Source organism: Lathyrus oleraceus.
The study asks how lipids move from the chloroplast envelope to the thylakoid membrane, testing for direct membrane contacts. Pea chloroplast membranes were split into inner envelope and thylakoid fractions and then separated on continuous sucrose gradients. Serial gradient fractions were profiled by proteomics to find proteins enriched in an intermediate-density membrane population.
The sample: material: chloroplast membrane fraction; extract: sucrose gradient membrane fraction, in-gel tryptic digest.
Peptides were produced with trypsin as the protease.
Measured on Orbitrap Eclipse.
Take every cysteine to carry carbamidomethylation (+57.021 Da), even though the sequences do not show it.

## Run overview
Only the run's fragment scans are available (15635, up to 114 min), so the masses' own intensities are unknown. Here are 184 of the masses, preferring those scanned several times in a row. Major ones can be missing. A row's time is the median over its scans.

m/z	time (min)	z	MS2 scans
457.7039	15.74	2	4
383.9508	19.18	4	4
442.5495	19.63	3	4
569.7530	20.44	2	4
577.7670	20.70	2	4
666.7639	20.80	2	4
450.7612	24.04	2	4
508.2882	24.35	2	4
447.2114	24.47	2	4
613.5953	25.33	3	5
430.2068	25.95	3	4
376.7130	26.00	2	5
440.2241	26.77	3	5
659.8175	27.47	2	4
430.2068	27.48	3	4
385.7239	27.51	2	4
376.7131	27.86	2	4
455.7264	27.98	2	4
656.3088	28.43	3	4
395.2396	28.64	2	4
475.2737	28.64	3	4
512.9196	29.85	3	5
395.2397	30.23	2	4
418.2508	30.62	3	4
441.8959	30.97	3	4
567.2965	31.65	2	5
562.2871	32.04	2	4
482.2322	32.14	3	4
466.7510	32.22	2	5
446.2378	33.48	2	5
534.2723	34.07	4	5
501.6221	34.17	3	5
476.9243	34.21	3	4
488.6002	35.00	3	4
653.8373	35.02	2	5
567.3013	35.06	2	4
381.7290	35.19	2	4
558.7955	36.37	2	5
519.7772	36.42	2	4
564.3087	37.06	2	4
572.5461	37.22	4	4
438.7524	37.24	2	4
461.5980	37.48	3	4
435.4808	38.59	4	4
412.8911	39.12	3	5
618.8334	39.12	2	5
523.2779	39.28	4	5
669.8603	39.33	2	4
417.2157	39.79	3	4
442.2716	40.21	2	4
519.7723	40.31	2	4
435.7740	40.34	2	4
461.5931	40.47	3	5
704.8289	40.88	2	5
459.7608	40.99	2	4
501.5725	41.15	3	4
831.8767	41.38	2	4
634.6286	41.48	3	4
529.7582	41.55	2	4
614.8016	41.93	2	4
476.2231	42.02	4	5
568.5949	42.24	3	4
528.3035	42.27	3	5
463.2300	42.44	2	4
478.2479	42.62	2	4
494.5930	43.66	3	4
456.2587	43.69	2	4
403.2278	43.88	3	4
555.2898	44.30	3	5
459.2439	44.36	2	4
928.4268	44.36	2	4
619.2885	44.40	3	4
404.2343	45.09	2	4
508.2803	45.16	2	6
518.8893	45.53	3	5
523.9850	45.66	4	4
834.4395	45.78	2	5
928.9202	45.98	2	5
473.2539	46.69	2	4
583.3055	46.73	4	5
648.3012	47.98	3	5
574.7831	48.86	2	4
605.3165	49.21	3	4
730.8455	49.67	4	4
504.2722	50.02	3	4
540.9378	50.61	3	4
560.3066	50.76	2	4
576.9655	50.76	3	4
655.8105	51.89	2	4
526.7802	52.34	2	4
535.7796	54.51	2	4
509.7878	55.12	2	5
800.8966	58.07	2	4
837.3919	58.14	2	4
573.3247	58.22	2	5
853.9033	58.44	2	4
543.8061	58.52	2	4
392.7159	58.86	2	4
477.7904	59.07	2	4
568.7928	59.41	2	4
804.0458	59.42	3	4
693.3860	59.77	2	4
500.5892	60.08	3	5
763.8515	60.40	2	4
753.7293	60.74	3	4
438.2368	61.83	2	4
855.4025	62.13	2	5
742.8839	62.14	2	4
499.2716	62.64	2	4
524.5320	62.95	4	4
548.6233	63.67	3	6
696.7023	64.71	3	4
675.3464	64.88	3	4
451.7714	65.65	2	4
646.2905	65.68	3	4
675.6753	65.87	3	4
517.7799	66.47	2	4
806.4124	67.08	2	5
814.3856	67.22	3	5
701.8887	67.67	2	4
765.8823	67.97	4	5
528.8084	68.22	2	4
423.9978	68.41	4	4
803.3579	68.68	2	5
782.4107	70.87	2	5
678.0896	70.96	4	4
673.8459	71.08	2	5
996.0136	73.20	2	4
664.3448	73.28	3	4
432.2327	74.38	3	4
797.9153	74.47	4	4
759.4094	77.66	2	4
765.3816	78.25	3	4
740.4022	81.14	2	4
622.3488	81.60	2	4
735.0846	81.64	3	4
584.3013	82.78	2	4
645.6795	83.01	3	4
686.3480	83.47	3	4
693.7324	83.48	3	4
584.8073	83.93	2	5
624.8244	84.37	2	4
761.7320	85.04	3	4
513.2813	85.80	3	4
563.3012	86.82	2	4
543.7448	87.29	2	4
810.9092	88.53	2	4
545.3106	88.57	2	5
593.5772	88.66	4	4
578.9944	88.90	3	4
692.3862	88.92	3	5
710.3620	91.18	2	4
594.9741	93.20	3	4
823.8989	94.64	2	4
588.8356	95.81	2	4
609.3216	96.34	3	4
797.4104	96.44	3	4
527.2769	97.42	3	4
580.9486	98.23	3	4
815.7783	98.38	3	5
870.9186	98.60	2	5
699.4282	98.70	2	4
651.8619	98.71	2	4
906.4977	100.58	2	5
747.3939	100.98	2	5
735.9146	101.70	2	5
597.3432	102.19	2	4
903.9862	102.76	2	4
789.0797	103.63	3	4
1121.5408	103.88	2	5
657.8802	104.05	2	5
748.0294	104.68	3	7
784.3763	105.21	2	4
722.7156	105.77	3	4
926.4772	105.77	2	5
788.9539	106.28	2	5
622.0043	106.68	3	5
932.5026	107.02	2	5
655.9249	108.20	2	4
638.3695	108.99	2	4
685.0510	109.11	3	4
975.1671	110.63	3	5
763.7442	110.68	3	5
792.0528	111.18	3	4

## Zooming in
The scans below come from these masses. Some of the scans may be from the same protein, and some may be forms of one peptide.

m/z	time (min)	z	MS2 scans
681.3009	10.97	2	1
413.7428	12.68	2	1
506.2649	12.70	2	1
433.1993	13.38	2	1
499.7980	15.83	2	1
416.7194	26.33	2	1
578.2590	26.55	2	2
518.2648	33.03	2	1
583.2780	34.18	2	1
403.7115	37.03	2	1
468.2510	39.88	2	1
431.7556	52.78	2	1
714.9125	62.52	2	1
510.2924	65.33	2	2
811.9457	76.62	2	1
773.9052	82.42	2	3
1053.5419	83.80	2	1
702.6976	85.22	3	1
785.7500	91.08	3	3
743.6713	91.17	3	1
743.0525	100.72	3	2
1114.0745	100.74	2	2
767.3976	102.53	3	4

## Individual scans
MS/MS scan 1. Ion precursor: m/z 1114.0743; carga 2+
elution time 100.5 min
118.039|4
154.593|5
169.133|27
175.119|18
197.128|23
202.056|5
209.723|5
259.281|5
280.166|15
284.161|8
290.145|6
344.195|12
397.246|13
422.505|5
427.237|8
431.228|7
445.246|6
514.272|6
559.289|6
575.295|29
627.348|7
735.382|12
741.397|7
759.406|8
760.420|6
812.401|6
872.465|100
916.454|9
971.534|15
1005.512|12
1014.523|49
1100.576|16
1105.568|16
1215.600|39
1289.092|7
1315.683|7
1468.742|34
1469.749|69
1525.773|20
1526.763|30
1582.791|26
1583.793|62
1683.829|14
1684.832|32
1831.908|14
ID: LSPVFTGGPGVDEVPSIWVDR (very high)
Peak assignments: 169.13: PV-CO internal | 175.12: y1 | 197.13: PV internal | 280.17: b3-H2O | 284.16: SPV internal | 290.15: y2 | 344.20: PVF internal | 397.25: b4 | 431.23: SPVF internal | 445.25: PVFT internal | 559.29: PVFTGG internal | 575.30: y4 | 627.35: b6-H2O | 741.40: b8-H2O | 759.41: b8 | 872.47: y7 | 971.53: y8 | 1005.51: y19-NH3 2+ | 1100.58: y9 | 1105.57: precursor-NH3 2+ | 1215.60: y10 | 1468.74: y13 | 1525.77: y14 | 1582.79: y15 | 1683.83: y16

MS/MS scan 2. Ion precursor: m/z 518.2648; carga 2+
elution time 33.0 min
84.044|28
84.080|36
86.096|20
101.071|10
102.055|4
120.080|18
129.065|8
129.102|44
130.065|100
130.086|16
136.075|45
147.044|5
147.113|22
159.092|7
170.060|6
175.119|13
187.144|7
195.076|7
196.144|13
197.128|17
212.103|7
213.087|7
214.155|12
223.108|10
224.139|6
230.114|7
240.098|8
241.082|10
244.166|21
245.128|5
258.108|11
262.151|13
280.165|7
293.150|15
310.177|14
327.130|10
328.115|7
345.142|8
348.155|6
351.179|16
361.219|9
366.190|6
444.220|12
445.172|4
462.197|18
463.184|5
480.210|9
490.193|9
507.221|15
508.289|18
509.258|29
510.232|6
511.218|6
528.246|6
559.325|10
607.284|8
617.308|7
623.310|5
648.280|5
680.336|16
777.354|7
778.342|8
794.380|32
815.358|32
ID: QLNGDFVSR (very high)
Peak assignments: 84.04: immonium Q-NH3 | 86.10: immonium L/I | 101.07: a1 | 120.08: immonium F | 175.12: y1 | 214.16: a2 | 224.14: b2-H2O | 262.15: y2 | 361.22: y3 | 508.29: y4 | 509.26: precursor-H2O 2+ | 510.23: b5-H2O | 511.22: b5-NH3 | 528.25: b5 | 623.31: y5 | 680.34: y6 | 777.35: y7-NH3 | 794.38: y7

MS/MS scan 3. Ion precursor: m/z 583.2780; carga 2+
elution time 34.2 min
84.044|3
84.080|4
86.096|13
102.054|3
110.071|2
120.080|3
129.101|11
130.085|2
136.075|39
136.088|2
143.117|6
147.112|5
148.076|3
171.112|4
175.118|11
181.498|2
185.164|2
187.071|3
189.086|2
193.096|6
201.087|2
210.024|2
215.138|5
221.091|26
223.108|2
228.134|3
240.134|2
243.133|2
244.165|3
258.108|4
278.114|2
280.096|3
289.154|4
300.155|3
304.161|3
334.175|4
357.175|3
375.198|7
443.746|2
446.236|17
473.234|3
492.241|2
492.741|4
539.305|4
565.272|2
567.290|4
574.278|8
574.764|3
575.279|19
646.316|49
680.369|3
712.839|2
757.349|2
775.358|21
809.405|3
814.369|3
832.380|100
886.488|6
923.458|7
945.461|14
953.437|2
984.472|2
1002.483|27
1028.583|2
ID: YGLGEAEAAER (very high)
Peak assignments: 84.04: immonium E-H2O | 86.10: immonium L/I | 102.05: immonium E | 136.08: immonium Y | 143.12: GL-CO internal | 171.11: GL internal | 175.12: y1 | 187.07: GE internal | 193.10: a2 | 201.09: EA internal | 221.09: b2 | 228.13: GLG internal | 258.11: GEA internal | 300.16: LGE internal | 304.16: y2 | 334.18: b3 | 357.18: GLGE internal | 375.20: y3 | 446.24: y4 | 473.23: y9 2+ | 492.74: y10-H2O 2+ | 574.76: precursor-NH3 2+ | 575.28: y5 | 646.32: y6 | 757.35: y7-H2O | 775.36: y7 | 814.37: y8-H2O | 832.38: y8 | 945.46: y9 | 984.47: y10-H2O | 1002.48: y10

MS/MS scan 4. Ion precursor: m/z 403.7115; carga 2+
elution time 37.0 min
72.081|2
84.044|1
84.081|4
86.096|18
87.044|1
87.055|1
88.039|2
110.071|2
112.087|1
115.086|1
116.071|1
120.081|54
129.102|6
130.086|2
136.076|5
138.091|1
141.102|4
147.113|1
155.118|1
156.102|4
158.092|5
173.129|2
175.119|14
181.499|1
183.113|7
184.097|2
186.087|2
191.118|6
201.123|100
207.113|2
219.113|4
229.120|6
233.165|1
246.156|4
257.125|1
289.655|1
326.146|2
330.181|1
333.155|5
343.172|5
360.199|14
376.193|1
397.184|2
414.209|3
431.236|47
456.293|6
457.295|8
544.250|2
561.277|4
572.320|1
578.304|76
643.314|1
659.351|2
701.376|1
ID: DLFANAR (very high)
Peak assignments: 86.10: immonium L/I | 87.06: immonium N | 88.04: a1 | 112.09: immonium R-NH3 | 120.08: immonium F | 158.09: y1-NH3 | 175.12: y1 | 186.09: AN internal | 191.12: FA-CO internal | 201.12: a2 | 219.11: FA internal | 229.12: b2 | 246.16: y2 | 257.13: ANA internal | 289.66: y5 2+ | 333.16: FAN internal | 343.17: y3-NH3 | 360.20: y3 | 414.21: y4-NH3 | 431.24: y4 | 578.30: y5

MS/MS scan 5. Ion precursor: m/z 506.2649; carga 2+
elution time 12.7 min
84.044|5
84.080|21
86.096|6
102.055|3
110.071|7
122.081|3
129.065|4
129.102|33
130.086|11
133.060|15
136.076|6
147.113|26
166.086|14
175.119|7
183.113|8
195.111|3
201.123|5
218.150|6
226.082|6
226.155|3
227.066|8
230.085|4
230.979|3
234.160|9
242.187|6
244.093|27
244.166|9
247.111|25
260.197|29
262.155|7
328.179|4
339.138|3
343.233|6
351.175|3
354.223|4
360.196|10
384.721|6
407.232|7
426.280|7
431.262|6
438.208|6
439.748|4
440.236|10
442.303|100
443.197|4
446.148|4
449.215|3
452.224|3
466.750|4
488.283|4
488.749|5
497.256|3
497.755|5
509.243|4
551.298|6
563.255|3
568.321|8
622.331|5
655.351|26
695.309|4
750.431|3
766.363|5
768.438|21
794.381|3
ID: DQLSHNVAK (very high)
Peak assignments: 84.04: immonium Q-NH3 | 84.08: immonium K-NH3 | 86.10: immonium L/I | 110.07: immonium H | 129.10: y1-H2O | 130.09: y1-NH3 | 147.11: y1 | 201.12: y2-NH3 | 218.15: y2 | 226.08: b2-H2O | 227.07: b2-NH3 | 244.09: b2 | 328.18: y6 2+ | 351.18: HNV internal | 384.72: y7 2+ | 431.26: y4 | 438.21: SHNV internal | 439.75: y8-H2O 2+ | 440.24: y8-NH3 2+ | 452.22: LSHN internal | 497.26: precursor-H2O 2+ | 497.76: precursor-NH3 2+ | 551.30: y5-NH3 | 563.26: b5-H2O | 568.32: y5 | 655.35: y6 | 695.31: b6 | 750.43: y7-H2O | 768.44: y7 | 794.38: b7

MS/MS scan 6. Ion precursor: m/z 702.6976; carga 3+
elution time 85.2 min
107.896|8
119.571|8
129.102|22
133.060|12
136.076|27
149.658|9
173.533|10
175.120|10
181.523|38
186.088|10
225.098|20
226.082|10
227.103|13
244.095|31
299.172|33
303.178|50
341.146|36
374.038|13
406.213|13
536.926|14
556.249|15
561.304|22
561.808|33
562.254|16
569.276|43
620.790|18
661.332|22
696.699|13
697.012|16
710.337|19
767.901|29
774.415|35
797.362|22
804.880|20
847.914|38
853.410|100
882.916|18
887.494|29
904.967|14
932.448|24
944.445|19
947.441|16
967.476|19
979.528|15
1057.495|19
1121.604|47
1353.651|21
ID: QGLLCGADGLPHLIVSGDQR (very high)
Peak assignments: 175.12: y1 | 186.09: b2 | 244.10: GAD internal | 299.17: b3 | 303.18: y2 | 561.30: y10 2+ | 562.25: y5 | 661.33: y6 | 696.70: precursor-H2O 3+ | 697.01: precursor-NH3 3+ | 767.90: y15 2+ | 774.42: y7 | 797.36: b8-H2O | 847.91: y16 2+ | 887.49: y8 | 967.48: b10-H2O | 1121.60: y10

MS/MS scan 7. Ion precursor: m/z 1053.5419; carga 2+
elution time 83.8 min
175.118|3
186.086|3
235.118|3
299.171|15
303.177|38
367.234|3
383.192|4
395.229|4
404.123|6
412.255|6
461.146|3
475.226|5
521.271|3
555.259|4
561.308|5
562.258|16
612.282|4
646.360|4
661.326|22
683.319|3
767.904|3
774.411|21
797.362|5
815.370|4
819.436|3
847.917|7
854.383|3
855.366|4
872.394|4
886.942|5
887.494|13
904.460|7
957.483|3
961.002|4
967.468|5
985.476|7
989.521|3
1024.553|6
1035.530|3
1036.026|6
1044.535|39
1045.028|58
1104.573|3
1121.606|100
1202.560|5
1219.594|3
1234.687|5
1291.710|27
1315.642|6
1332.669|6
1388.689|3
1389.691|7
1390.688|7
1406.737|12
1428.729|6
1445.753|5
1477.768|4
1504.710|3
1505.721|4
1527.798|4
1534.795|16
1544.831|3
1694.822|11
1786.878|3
Same neutral mass as scan 6, in a different charge state. Recurring here: that scan's y5, y6, y7, y8, y10, y10 2+, y15 2+ and y16 2+.
ID: QGLLCGADGLPHLIVSGDQR (very high)
Peak assignments: 175.12: y1 | 186.09: b2 | 235.12: PH internal | 299.17: b3 | 303.18: y2 | 383.19: DGLP internal | 395.23: b4-NH3 | 404.12: CGAD internal | 412.26: b4 | 475.23: y4 | 555.26: b5-NH3 | 561.31: y10 2+ | 562.26: y5 | 612.28: b6-NH3 | 646.36: y12 2+ | 661.33: y6 | 683.32: b7-NH3 | 767.90: y15 2+ | 774.41: y7 | 797.36: b8-H2O | 815.37: b8 | 847.92: y16 2+ | 854.38: b9-H2O | 855.37: b9-NH3 | 872.39: b9 | 887.49: y8 | 904.46: y17 2+ | 957.48: b19-H2O 2+ | 961.00: y18 2+ | 967.47: b10-H2O | 985.48: b10 | 989.52: y19 2+ | 1024.55: y9 | 1044.54: precursor-H2O 2+ | 1045.03: precursor-NH3 2+ | 1104.57: y10-NH3 | 1121.61: y10 | 1202.56: b12-NH3 | 1219.59: b12 | 1234.69: y11 | 1291.71: y12 | 1315.64: b13-NH3 | 1332.67: b13 | 1406.74: y13 | 1428.73: b14-NH3 | 1445.75: b14 | 1477.77: y14 | 1527.80: b15-NH3 | 1534.80: y15 | 1544.83: b15 | 1694.82: y16 | 1786.88: b18-NH3

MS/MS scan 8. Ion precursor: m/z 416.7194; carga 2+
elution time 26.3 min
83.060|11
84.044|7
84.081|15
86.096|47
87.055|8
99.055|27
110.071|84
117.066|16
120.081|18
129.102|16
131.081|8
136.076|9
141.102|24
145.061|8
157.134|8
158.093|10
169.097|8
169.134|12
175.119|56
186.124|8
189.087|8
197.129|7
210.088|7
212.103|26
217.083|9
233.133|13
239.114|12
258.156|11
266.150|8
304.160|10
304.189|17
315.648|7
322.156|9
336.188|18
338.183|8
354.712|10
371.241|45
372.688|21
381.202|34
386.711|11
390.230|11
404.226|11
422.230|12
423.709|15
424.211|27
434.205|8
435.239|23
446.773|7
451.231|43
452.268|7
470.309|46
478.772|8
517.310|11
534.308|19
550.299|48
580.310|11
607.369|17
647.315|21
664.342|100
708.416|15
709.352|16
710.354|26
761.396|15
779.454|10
ID: APNVFER (very high)
Peak assignments: 84.04: immonium E-H2O | 87.06: immonium N | 120.08: immonium F | 141.10: a2 | 158.09: y1-NH3 | 169.10: b2 | 175.12: y1 | 304.16: y2 | 372.69: y6-NH3 2+ | 381.20: y6 2+ | 434.21: y3-NH3 | 451.23: y3 | 550.30: y4 | 647.32: y5-NH3 | 664.34: y5 | 761.40: y6

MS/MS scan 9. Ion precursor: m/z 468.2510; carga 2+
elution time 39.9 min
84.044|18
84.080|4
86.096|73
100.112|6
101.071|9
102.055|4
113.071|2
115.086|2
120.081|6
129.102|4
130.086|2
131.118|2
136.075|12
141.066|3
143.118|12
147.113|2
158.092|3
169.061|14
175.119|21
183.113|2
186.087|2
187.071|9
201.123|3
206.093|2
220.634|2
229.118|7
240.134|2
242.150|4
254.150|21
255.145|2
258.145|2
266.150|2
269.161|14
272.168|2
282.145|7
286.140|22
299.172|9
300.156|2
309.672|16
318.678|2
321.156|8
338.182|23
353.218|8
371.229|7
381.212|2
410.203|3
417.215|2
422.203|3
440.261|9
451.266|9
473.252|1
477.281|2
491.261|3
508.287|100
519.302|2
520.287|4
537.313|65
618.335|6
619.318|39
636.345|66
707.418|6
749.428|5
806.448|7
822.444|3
ID: EGIQGLYR (very high)
Peak assignments: 84.04: immonium E-H2O | 86.10: immonium L/I | 101.07: immonium Q | 102.06: a1 | 136.08: immonium Y | 158.09: y1-NH3 | 169.06: b2-H2O | 175.12: y1 | 186.09: QG internal | 187.07: b2 | 242.15: IQ internal | 282.15: b3-H2O | 299.17: GIQ internal | 300.16: b3 | 318.68: y5 2+ | 321.16: y2-NH3 | 338.18: y2 | 410.20: b4-H2O | 451.27: y3 | 491.26: y4-NH3 | 508.29: y4 | 619.32: y5-NH3 | 636.35: y5 | 749.43: y6 | 806.45: y7

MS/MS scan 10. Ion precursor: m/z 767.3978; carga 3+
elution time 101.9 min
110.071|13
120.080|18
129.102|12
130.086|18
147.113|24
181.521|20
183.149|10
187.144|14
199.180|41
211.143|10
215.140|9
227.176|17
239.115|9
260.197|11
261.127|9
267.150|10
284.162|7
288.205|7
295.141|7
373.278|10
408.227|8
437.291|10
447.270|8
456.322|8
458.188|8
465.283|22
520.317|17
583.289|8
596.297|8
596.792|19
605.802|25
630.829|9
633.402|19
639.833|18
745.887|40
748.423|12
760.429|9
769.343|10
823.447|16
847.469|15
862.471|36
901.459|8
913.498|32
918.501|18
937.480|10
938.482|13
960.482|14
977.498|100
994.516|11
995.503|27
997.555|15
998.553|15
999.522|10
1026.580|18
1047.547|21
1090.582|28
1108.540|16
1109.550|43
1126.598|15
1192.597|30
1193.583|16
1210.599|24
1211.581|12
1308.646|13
ID: no confident match
Seems to contain ions of: IITHPNFNGNTLDNDIM[+15.9949]LIK (3+, m/z 767.06): 147.11: y1 | 227.18: b2 | 260.20: y2 | 373.28: y3 | 465.28: b4 | 520.32: y4 | 633.40: y5 | 748.42: y6 | 823.45: b7 | 862.47: y7 | 977.50: y8 | 994.52: b9 | 1090.58: y9

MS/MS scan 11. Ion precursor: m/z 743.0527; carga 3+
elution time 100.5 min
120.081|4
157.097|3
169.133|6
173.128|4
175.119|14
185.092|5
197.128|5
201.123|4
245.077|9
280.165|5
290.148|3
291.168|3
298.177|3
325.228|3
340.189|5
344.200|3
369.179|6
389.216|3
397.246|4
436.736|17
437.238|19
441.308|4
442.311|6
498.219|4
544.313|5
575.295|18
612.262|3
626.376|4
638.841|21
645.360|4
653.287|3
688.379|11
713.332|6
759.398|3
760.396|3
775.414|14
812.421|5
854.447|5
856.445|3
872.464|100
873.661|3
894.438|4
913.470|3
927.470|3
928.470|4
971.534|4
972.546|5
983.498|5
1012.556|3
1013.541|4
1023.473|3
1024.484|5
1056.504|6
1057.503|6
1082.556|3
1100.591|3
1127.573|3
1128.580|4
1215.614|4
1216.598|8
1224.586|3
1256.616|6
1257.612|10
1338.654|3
The same neutral mass as scan 1, in a different charge state and at about the same time. The peaks in common include scan 1's b8, y1, y2, y4, y7, y8, y9 and y10.
ID: LSPVFTGGPGVDEVPSIWVDR (very high)
Peak assignments: 120.08: immonium F | 157.10: GV internal | 169.13: PV-CO internal | 173.13: a2 | 175.12: y1 | 185.09: SP internal | 197.13: PV internal | 201.12: b2 | 245.08: DE internal | 280.17: b3-H2O | 290.15: y2 | 298.18: b3 | 344.20: PVF internal | 369.18: PGVD internal | 389.22: y3 | 397.25: b4 | 436.74: y7 2+ | 437.24: y7 2+ iso1 | 498.22: PGVDE internal | 544.31: b5 | 575.30: y4 | 645.36: b6 | 688.38: y5 | 759.40: b8 | 775.41: y6 | 854.45: y7-H2O | 856.45: b9 | 872.46: y7 | 913.47: b10 | 971.53: y8 | 972.55: y8 iso1 | 1012.56: b11 | 1082.56: y9-H2O | 1100.59: y9 | 1127.57: b12 | 1128.58: b12 iso1 | 1215.61: y10 | 1256.62: b13

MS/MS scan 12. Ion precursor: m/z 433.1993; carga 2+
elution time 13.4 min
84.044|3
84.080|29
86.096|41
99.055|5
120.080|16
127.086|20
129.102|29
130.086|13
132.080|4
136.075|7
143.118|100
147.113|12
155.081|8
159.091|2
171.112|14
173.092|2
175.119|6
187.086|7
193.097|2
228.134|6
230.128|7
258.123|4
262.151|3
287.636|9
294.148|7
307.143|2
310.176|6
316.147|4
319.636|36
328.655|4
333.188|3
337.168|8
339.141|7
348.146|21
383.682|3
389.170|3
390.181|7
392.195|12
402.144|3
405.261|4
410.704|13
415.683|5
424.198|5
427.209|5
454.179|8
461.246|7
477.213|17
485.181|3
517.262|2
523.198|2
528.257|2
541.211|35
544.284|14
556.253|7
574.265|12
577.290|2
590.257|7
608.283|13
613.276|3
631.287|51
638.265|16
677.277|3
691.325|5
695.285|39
ID: GLGPSCM[+15.9949]K (very high)
Peak assignments: 84.08: immonium K-NH3 | 86.10: immonium L/I | 127.09: GP-CO internal | 129.10: y1-H2O | 130.09: y1-NH3 | 143.12: a2 | 147.11: y1 | 155.08: GP internal | 171.11: b2 | 228.13: b3 | 287.64: y5-CH4SO 2+ | 294.15: y2 | 316.15: y6-CH4SO 2+ | 319.64: y5 2+ | 339.14: y6-H2O 2+ | 348.15: y6 2+ | 390.18: y3-CH4SO | 402.14: GPSC internal | 424.20: precursor-H2O 2+ | 454.18: y3 | 477.21: y4-CH4SO | 523.20: y4-H2O | 541.21: y4 | 574.27: y5-CH4SO | 631.29: y6-CH4SO | 638.27: y5 | 677.28: y6-H2O | 695.29: y6

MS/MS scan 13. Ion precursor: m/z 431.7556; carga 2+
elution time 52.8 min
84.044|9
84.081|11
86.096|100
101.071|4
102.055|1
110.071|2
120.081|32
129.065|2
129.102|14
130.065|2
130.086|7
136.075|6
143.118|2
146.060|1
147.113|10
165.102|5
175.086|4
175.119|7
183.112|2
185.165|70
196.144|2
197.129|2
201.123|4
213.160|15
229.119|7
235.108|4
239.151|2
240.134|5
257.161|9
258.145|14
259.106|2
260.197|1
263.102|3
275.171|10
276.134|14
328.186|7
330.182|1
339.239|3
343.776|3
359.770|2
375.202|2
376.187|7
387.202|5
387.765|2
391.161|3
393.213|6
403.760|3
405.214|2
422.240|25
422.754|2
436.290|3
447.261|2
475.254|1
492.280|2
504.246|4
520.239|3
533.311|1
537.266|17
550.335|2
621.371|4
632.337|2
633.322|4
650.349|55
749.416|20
ID: IVLDFQK (very high)
Peak assignments: 84.04: immonium Q-NH3 | 84.08: immonium K-NH3 | 86.10: immonium L/I | 101.07: immonium Q | 120.08: immonium F | 129.10: y1-H2O | 130.09: y1-NH3 | 147.11: y1 | 185.17: a2 | 201.12: LD-CO internal | 213.16: b2 | 229.12: LD internal | 235.11: DF-CO internal | 257.16: y2-H2O | 258.15: y2-NH3 | 263.10: DF internal | 275.17: y2 | 276.13: FQ internal | 328.19: VLD internal | 376.19: LDF internal | 391.16: DFQ internal | 405.21: y3-NH3 | 422.24: y3 | 422.75: precursor-H2O 2+ | 475.25: VLDF internal | 504.25: LDFQ internal | 520.24: y4-NH3 | 537.27: y4 | 632.34: y5-H2O | 633.32: y5-NH3 | 650.35: y5 | 749.42: y6

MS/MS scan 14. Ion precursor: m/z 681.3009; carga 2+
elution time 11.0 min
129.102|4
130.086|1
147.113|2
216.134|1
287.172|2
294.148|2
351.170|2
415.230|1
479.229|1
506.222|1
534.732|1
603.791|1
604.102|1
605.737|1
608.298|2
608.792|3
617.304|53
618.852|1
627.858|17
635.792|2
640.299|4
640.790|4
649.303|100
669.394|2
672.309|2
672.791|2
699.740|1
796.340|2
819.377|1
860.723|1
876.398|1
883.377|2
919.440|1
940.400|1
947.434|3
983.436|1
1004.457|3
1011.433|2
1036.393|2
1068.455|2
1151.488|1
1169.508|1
ID: RM[+15.9949]GQGSSYGAGM[+15.9949]K (high)
Peak assignments: 129.10: y1-H2O | 130.09: y1-NH3 | 147.11: y1 | 287.17: y3-CH4SO | 294.15: y2 | 351.17: y3 | 415.23: y5-CH4SO | 479.23: y5 | 506.22: b10 2+ | 534.73: b11 2+ | 649.30: precursor-CH4SO 2+ | 672.79: precursor-NH3 2+ | 819.38: b8-CH4SO | 876.40: b9-CH4SO | 883.38: b8 | 940.40: b9 | 947.43: b10-CH4SO | 983.44: y10-H2O | 1004.46: b11-CH4SO | 1011.43: b10 | 1068.46: b11 | 1151.49: b12-CH4SO

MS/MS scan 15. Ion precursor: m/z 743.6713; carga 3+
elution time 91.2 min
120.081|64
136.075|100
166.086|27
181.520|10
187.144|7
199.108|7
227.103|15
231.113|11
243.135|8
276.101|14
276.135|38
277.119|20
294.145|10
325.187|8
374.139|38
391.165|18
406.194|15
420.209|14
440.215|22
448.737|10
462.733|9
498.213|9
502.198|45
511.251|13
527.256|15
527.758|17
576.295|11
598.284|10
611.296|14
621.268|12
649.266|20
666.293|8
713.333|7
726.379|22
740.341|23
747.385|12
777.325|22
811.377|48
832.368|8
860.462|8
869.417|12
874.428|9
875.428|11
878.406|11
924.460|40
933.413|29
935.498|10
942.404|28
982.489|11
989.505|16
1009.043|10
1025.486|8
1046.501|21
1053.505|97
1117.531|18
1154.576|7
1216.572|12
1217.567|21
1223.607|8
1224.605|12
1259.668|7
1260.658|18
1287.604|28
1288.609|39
ID: AM[+15.9949]AAHLEALEYAPEM[+15.9949]QFQF (very high)
Peak assignments: 120.08: immonium F | 136.08: immonium Y | 166.09: y1 | 199.11: PE-CO internal | 227.10: PE internal | 243.14: LE internal | 276.10: M[+15.9949]Q internal | 276.14: y2-H2O | 277.12: y2-NH3 | 294.15: y2 | 374.14: PEM[+15.9949] internal | 406.19: b8 2+ | 462.73: b9 2+ | 498.21: b5 | 502.20: PEM[+15.9949]Q internal | 527.26: b10 2+ | 527.76: b10 2+ iso1 | 611.30: b6 | 649.27: PEM[+15.9949]QF internal | 740.34: b7 | 777.33: PEM[+15.9949]QFQ internal | 811.38: b8 | 860.46: b9-CH4SO | 878.41: y7-CH4SO | 924.46: b9 | 942.40: y7 | 989.51: b10-CH4SO | 1053.51: b10 | 1216.57: b11 | 1223.61: b12-CH4SO | 1224.61: b12-CH4SO iso1 | 1287.60: b12 | 1288.61: b12 iso1

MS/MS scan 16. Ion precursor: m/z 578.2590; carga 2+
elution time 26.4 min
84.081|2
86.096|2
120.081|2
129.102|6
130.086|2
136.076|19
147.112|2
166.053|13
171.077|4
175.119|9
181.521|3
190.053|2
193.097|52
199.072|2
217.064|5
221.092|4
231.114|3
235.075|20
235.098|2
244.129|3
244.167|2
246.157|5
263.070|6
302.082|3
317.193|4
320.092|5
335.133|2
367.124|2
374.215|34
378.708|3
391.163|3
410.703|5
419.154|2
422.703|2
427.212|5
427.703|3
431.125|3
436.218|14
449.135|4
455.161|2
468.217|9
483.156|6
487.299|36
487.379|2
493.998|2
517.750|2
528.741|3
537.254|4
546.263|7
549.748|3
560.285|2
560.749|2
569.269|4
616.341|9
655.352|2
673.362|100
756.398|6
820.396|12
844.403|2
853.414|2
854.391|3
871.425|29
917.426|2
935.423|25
ID: GYN[+0.9840]M[+15.9949]GEIGAAR (very high)
Peak assignments: 86.10: immonium L/I | 136.08: immonium Y | 175.12: y1 | 193.10: a2 | 221.09: b2 | 235.08: N[+0.9840]M[+15.9949]-CO internal | 246.16: y2 | 263.07: N[+0.9840]M[+15.9949] internal | 317.19: y3 | 320.09: N[+0.9840]M[+15.9949]G internal | 374.22: y4 | 410.70: y8 2+ | 419.15: b4-CH4SO | 436.22: y9-CH4SO 2+ | 449.14: N[+0.9840]M[+15.9949]GE internal | 455.16: a4 | 468.22: y9 2+ | 483.16: b4 | 487.30: y5 | 517.75: y10-CH4SO 2+ | 546.26: precursor-CH4SO 2+ | 549.75: y10 2+ | 616.34: y6 | 655.35: y7-H2O | 673.36: y7 | 756.40: y8-CH4SO | 820.40: y8 | 871.43: y9-CH4SO | 935.42: y9

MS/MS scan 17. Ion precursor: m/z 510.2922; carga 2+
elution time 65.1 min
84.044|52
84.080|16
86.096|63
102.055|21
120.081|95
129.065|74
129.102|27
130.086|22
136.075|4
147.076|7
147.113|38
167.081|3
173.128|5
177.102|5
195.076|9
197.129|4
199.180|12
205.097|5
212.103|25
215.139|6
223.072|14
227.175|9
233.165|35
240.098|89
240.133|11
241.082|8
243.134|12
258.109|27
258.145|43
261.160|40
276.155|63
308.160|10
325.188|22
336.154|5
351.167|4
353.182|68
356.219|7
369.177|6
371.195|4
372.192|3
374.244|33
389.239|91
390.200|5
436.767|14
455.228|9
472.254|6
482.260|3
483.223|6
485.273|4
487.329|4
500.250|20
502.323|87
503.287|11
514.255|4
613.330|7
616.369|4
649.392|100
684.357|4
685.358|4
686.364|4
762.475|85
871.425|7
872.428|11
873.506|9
ID: EQLFIIEK (very high)
Peak assignments: 84.04: immonium E-H2O | 84.08: immonium K-NH3 | 86.10: immonium L/I | 102.06: a1 | 120.08: immonium F | 129.10: y1-H2O | 130.09: y1-NH3 | 147.11: y1 | 199.18: II-CO internal | 215.14: IE-CO internal | 227.18: II internal | 233.17: LF-CO internal | 240.10: b2-H2O | 241.08: b2-NH3 | 243.13: IE internal | 258.11: b2 | 258.15: y2-H2O | 261.16: LF internal | 276.16: y2 | 353.18: b3-H2O | 356.22: IIE internal | 371.20: b3 | 374.24: LFI internal | 389.24: y3 | 436.77: y7-H2O 2+ | 487.33: LFII internal | 500.25: b4-H2O | 502.32: y4 | 503.29: FIIE internal | 613.33: b5-H2O | 649.39: y5 | 762.48: y6 | 873.51: y7-NH3

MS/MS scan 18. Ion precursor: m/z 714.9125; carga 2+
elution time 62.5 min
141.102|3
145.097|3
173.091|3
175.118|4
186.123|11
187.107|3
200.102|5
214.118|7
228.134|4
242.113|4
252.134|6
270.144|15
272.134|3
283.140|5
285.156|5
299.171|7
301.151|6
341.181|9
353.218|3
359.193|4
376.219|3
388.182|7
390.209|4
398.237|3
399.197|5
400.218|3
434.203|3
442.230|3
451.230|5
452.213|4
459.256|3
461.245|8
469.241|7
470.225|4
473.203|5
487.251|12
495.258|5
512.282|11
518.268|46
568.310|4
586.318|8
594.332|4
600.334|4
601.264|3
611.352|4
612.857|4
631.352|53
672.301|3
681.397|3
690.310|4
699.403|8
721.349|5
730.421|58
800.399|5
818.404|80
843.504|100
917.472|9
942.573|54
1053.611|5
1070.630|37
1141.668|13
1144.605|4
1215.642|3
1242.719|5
ID: VSTAQVLVIGATNR (very high)
Peak assignments: 145.10: TA-CO internal | 173.09: TA internal | 175.12: y1 | 187.11: b2 | 200.10: AQ internal | 228.13: QV internal | 270.14: b3-H2O | 272.13: y2-NH3 | 283.14: TAQ-H2O internal | 299.17: AQV internal | 301.15: TAQ internal | 341.18: b4-H2O | 359.19: b4 | 388.18: STAQ internal | 390.21: y3 | 400.22: TAQV internal | 459.26: a5 | 461.25: y4 | 469.24: b5-H2O | 470.23: b5-NH3 | 487.25: b5 | 518.27: y5 | 568.31: b6-H2O | 586.32: b6 | 612.86: y12-H2O 2+ | 631.35: y6 | 681.40: b7-H2O | 699.40: b7 | 730.42: y7 | 843.50: y8 | 942.57: y9 | 1053.61: y10-NH3 | 1070.63: y10 | 1141.67: y11 | 1242.72: y12

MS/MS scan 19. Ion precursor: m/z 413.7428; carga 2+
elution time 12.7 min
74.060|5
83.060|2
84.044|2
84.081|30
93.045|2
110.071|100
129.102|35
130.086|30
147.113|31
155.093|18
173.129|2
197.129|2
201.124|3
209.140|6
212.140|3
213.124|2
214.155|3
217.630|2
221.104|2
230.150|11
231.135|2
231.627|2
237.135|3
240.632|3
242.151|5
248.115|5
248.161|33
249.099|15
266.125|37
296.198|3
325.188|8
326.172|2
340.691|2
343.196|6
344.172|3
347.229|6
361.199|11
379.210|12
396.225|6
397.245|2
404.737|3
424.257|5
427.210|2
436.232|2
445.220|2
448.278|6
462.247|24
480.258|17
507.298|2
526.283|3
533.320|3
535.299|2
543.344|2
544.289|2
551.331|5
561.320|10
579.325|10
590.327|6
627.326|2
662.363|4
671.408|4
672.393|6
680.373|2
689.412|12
ID: HQLTVTK (very high)
Peak assignments: 74.06: immonium T | 84.04: immonium Q-NH3 | 84.08: immonium K-NH3 | 110.07: immonium H | 129.10: y1-H2O | 130.09: y1-NH3 | 147.11: y1 | 173.13: TV-CO internal | 201.12: TV internal | 214.16: QL-CO internal | 230.15: y2-H2O | 231.14: y2-NH3 | 231.63: b4-H2O 2+ | 240.63: b4 2+ | 242.15: QL internal | 248.12: b2-H2O | 248.16: y2 | 249.10: b2-NH3 | 266.13: b2 | 325.19: QLT-H2O internal | 340.69: b6 2+ | 343.20: QLT internal | 347.23: y3 | 361.20: b3-H2O | 379.21: b3 | 404.74: precursor-H2O 2+ | 448.28: y4 | 462.25: b4-H2O | 480.26: b4 | 551.33: a5 | 561.32: b5-H2O | 579.33: b5 | 662.36: b6-H2O | 671.41: y6-H2O | 672.39: y6-NH3 | 680.37: b6

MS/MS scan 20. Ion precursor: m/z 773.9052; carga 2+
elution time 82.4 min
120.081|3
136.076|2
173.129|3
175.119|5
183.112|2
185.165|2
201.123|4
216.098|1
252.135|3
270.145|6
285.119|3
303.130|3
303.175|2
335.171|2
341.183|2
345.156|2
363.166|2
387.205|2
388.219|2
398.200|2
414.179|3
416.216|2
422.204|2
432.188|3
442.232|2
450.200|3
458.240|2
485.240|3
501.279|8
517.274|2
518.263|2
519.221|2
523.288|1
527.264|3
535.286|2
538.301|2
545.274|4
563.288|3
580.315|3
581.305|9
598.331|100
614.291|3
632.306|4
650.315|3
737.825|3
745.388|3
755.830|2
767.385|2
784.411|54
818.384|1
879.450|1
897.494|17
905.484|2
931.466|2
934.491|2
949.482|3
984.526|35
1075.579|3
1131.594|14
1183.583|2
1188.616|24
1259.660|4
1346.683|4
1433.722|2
ID: LSSAGFSIWPPTQR (very high)
Peak assignments: 120.08: immonium F | 173.13: a2 | 175.12: y1 | 183.11: b2-H2O | 201.12: b2 | 216.10: SAG internal | 270.15: b3-H2O | 303.13: SSAG internal | 303.18: y2 | 341.18: b4-H2O | 363.17: SAGF internal | 387.21: SIW internal | 388.22: a5 | 398.20: b5-H2O | 416.22: b5 | 501.28: y4 | 535.29: a6 | 545.27: b6-H2O | 563.29: b6 | 580.32: y5-H2O | 581.31: y5-NH3 | 598.33: y5 | 632.31: b7-H2O | 650.32: b7 | 745.39: b8-H2O | 767.39: y6-NH3 | 784.41: y6 | 897.49: y7 | 931.47: b9-H2O | 949.48: b9 | 984.53: y8 | 1131.59: y9 | 1188.62: y10 | 1259.66: y11 | 1346.68: y12 | 1433.72: y13

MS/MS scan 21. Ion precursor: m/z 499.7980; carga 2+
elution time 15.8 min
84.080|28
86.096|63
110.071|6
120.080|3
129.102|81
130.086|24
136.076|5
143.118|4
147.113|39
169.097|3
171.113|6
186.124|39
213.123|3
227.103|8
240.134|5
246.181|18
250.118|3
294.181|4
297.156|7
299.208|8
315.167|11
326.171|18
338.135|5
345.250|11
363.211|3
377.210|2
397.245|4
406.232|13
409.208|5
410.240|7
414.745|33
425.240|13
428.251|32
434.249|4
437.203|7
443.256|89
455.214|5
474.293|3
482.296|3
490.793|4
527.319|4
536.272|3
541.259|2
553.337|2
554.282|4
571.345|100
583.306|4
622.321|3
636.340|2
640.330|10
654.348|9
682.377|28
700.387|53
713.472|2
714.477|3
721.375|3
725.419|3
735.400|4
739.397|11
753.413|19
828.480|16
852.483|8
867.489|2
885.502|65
ID: IGKEPEVVK (very high)
Peak assignments: 84.08: immonium K-NH3 | 86.10: immonium L/I | 129.10: y1-H2O | 130.09: y1-NH3 | 143.12: a2 | 147.11: y1 | 171.11: b2 | 186.12: GK internal | 227.10: EP internal | 246.18: y2 | 297.16: GKE-H2O internal | 299.21: b3 | 315.17: GKE internal | 326.17: PEV internal | 345.25: y3 | 377.21: b7 2+ | 406.23: y7-NH3 2+ | 410.24: b4-H2O | 414.75: y7 2+ | 425.24: PEVV internal | 428.25: b4 | 434.25: y8-H2O 2+ | 443.26: y8 2+ | 455.21: EPEV internal | 474.29: y4 | 490.79: precursor-H2O 2+ | 553.34: y5-H2O | 571.35: y5 | 636.34: b6-H2O | 654.35: b6 | 682.38: y6-H2O | 700.39: y6 | 725.42: a7 | 735.40: b7-H2O | 753.41: b7 | 828.48: y7 | 852.48: b8 | 867.49: y8-H2O | 885.50: y8

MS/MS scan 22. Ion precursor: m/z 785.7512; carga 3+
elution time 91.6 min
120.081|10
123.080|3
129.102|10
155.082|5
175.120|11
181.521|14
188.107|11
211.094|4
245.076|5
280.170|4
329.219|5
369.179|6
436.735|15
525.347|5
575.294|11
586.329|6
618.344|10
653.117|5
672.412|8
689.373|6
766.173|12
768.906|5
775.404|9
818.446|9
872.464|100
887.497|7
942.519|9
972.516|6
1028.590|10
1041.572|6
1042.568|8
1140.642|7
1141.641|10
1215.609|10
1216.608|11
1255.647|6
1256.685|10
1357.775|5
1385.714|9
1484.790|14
Against scan 11, the neutral mass is about 128.10 Da heavier. Shared peaks include that scan's y1, y4, y6, y7, y7 2+ and y10. Shifted by that mass: that scan's b2 to 329.22 (b3 here), b4 to 525.35 (b5 here), b5 to 672.41 (b6 here), b8 to 887.50 (b9 here), b10 to 1041.57 (b11 here).
ID: KLSPVFTGGPGVDEVPSIWVDR (very high)
Peak assignments: 120.08: immonium F | 155.08: GP internal | 175.12: y1 | 245.08: DE internal | 329.22: b3 | 369.18: PGVD internal | 436.74: y7 2+ | 525.35: b5 | 575.29: y4 | 672.41: b6 | 775.40: y6 | 872.46: y7 | 887.50: b9 | 1041.57: b11 | 1042.57: b11 iso1 | 1140.64: b12 | 1141.64: b12 iso1 | 1215.61: y10 | 1216.61: y10 iso1

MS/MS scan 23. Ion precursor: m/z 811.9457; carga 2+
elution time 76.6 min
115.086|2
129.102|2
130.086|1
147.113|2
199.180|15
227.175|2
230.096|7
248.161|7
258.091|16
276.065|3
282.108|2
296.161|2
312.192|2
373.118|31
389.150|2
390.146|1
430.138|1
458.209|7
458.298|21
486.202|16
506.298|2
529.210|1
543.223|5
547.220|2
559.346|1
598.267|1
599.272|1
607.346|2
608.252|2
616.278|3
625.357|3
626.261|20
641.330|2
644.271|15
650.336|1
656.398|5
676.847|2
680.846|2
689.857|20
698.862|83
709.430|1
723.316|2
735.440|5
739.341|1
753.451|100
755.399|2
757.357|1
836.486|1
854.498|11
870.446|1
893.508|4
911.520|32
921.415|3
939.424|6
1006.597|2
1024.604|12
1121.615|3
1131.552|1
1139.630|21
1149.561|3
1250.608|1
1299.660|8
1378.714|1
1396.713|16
ID: LIPCDLGTPPTPLTK (very high)
Peak assignments: 129.10: y1-H2O | 130.09: y1-NH3 | 147.11: y1 | 199.18: a2 | 227.18: b2 | 230.10: PC-CO internal | 248.16: y2 | 258.09: PC internal | 276.07: CD internal | 296.16: TPP internal | 312.19: TPL internal | 373.12: PCD internal | 389.15: CDL internal | 458.30: y4 | 486.20: IPCD internal | 506.30: PPTPL internal | 543.22: PCDLG internal | 559.35: y5 | 607.35: PPTPLT internal | 641.33: y12-H2O 2+ | 644.27: PCDLGT internal | 650.34: y12 2+ | 656.40: y6 | 689.86: y13-H2O 2+ | 698.86: y13 2+ | 735.44: y7-H2O | 753.45: y7 | 755.40: y14 2+ | 836.49: y8-H2O | 854.50: y8 | 870.45: b8 | 893.51: y9-H2O | 911.52: y9 | 1006.60: y10-H2O | 1024.60: y10 | 1121.62: y11-H2O | 1139.63: y11 | 1299.66: y12 | 1378.71: y13-H2O | 1396.71: y13

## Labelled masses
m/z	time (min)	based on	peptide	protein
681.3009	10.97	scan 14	RM[+15.9949]GQGSSYGAGM[+15.9949]K	TOC75
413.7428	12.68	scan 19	HQLTVTK	TOC75
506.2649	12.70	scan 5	DQLSHNVAK	cytochrome-b5 reductase (A0A9D4XYP2)
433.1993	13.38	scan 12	GLGPSCM[+15.9949]K	Adenine nucleotide transporter bt1 (A0A9D4WKY1)
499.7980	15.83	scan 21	IGKEPEVVK	Lipocalin/cytosolic fatty-acid binding domain-containing protein (A0A9D4X6Z1)
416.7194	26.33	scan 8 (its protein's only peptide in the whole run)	APNVFER	Uncharacterized protein (A0A9D5BLJ9) (rests on one peptide)
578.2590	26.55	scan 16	GYN[+0.9840]M[+15.9949]GEIGAAR	TOC75
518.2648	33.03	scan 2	QLNGDFVSR	CGL160/ATPI domain-containing protein (A0A9D4VS79)
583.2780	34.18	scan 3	YGLGEAEAAER	3-isopropylmalate dehydrogenase (A0A9D5AM99)
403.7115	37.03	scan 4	DLFANAR	Inactive ATP-dependent zinc metalloprotease FTSHI 4 (A0A9D4WMH4)
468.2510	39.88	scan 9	EGIQGLYR	Adenine nucleotide transporter bt1 (A0A9D4WKY1)
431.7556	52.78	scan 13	IVLDFQK	Uncharacterized protein (A0A9D4VRH8)
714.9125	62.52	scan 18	VSTAQVLVIGATNR	Inactive ATP-dependent zinc metalloprotease FTSHI 4 (A0A9D4WMH4)
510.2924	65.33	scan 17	EQLFIIEK	Plastid-lipid-associated protein 11 (A0A9D4Y424)
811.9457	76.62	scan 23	LIPCDLGTPPTPLTK	Inactive ATP-dependent zinc metalloprotease FTSHI 4 (A0A9D4WMH4)
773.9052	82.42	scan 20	LSSAGFSIWPPTQR	WPP domain-containing protein (A0A9D4WM09)
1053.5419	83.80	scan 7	QGLLCGADGLPHLIVSGDQR	Photosystem I reaction center subunit III (A0A9D5BNZ7)
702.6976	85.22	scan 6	QGLLCGADGLPHLIVSGDQR	Photosystem I reaction center subunit III (A0A9D5BNZ7)
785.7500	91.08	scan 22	KLSPVFTGGPGVDEVPSIWVDR	TOC75
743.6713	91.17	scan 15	AM[+15.9949]AAHLEALEYAPEM[+15.9949]QFQF	cytochrome-b5 reductase (A0A9D4XYP2)
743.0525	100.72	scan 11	LSPVFTGGPGVDEVPSIWVDR	TOC75
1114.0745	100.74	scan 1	LSPVFTGGPGVDEVPSIWVDR	TOC75
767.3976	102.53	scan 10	unknown	-

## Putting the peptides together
- Scans 1, 11, 14, 16, 19 and 22: 5 peptides of Protein TOC75, chloroplastic (TOC75, Q43715). These scans cover residues 532-553, 662-668, 716-726 and 770-782 of its 809 residues.
- Scans 4, 18 and 23: 3 peptides of Inactive ATP-dependent zinc metalloprotease FTSHI 4 (KIW84_051984, A0A9D4WMH4). These scans cover residues 258-272, 386-392 and 439-452 of its 842 residues.
- Scans 5 and 15: 2 peptides of cytochrome-b5 reductase (KIW84_032865, A0A9D4XYP2). These scans cover residues 53-61 and 260-278 of its 278 residues.
- Scans 9 and 12: 2 peptides of Adenine nucleotide transporter bt1 (KIW84_051024, A0A9D4WKY1). These scans cover residues 354-369 of its 395 residues.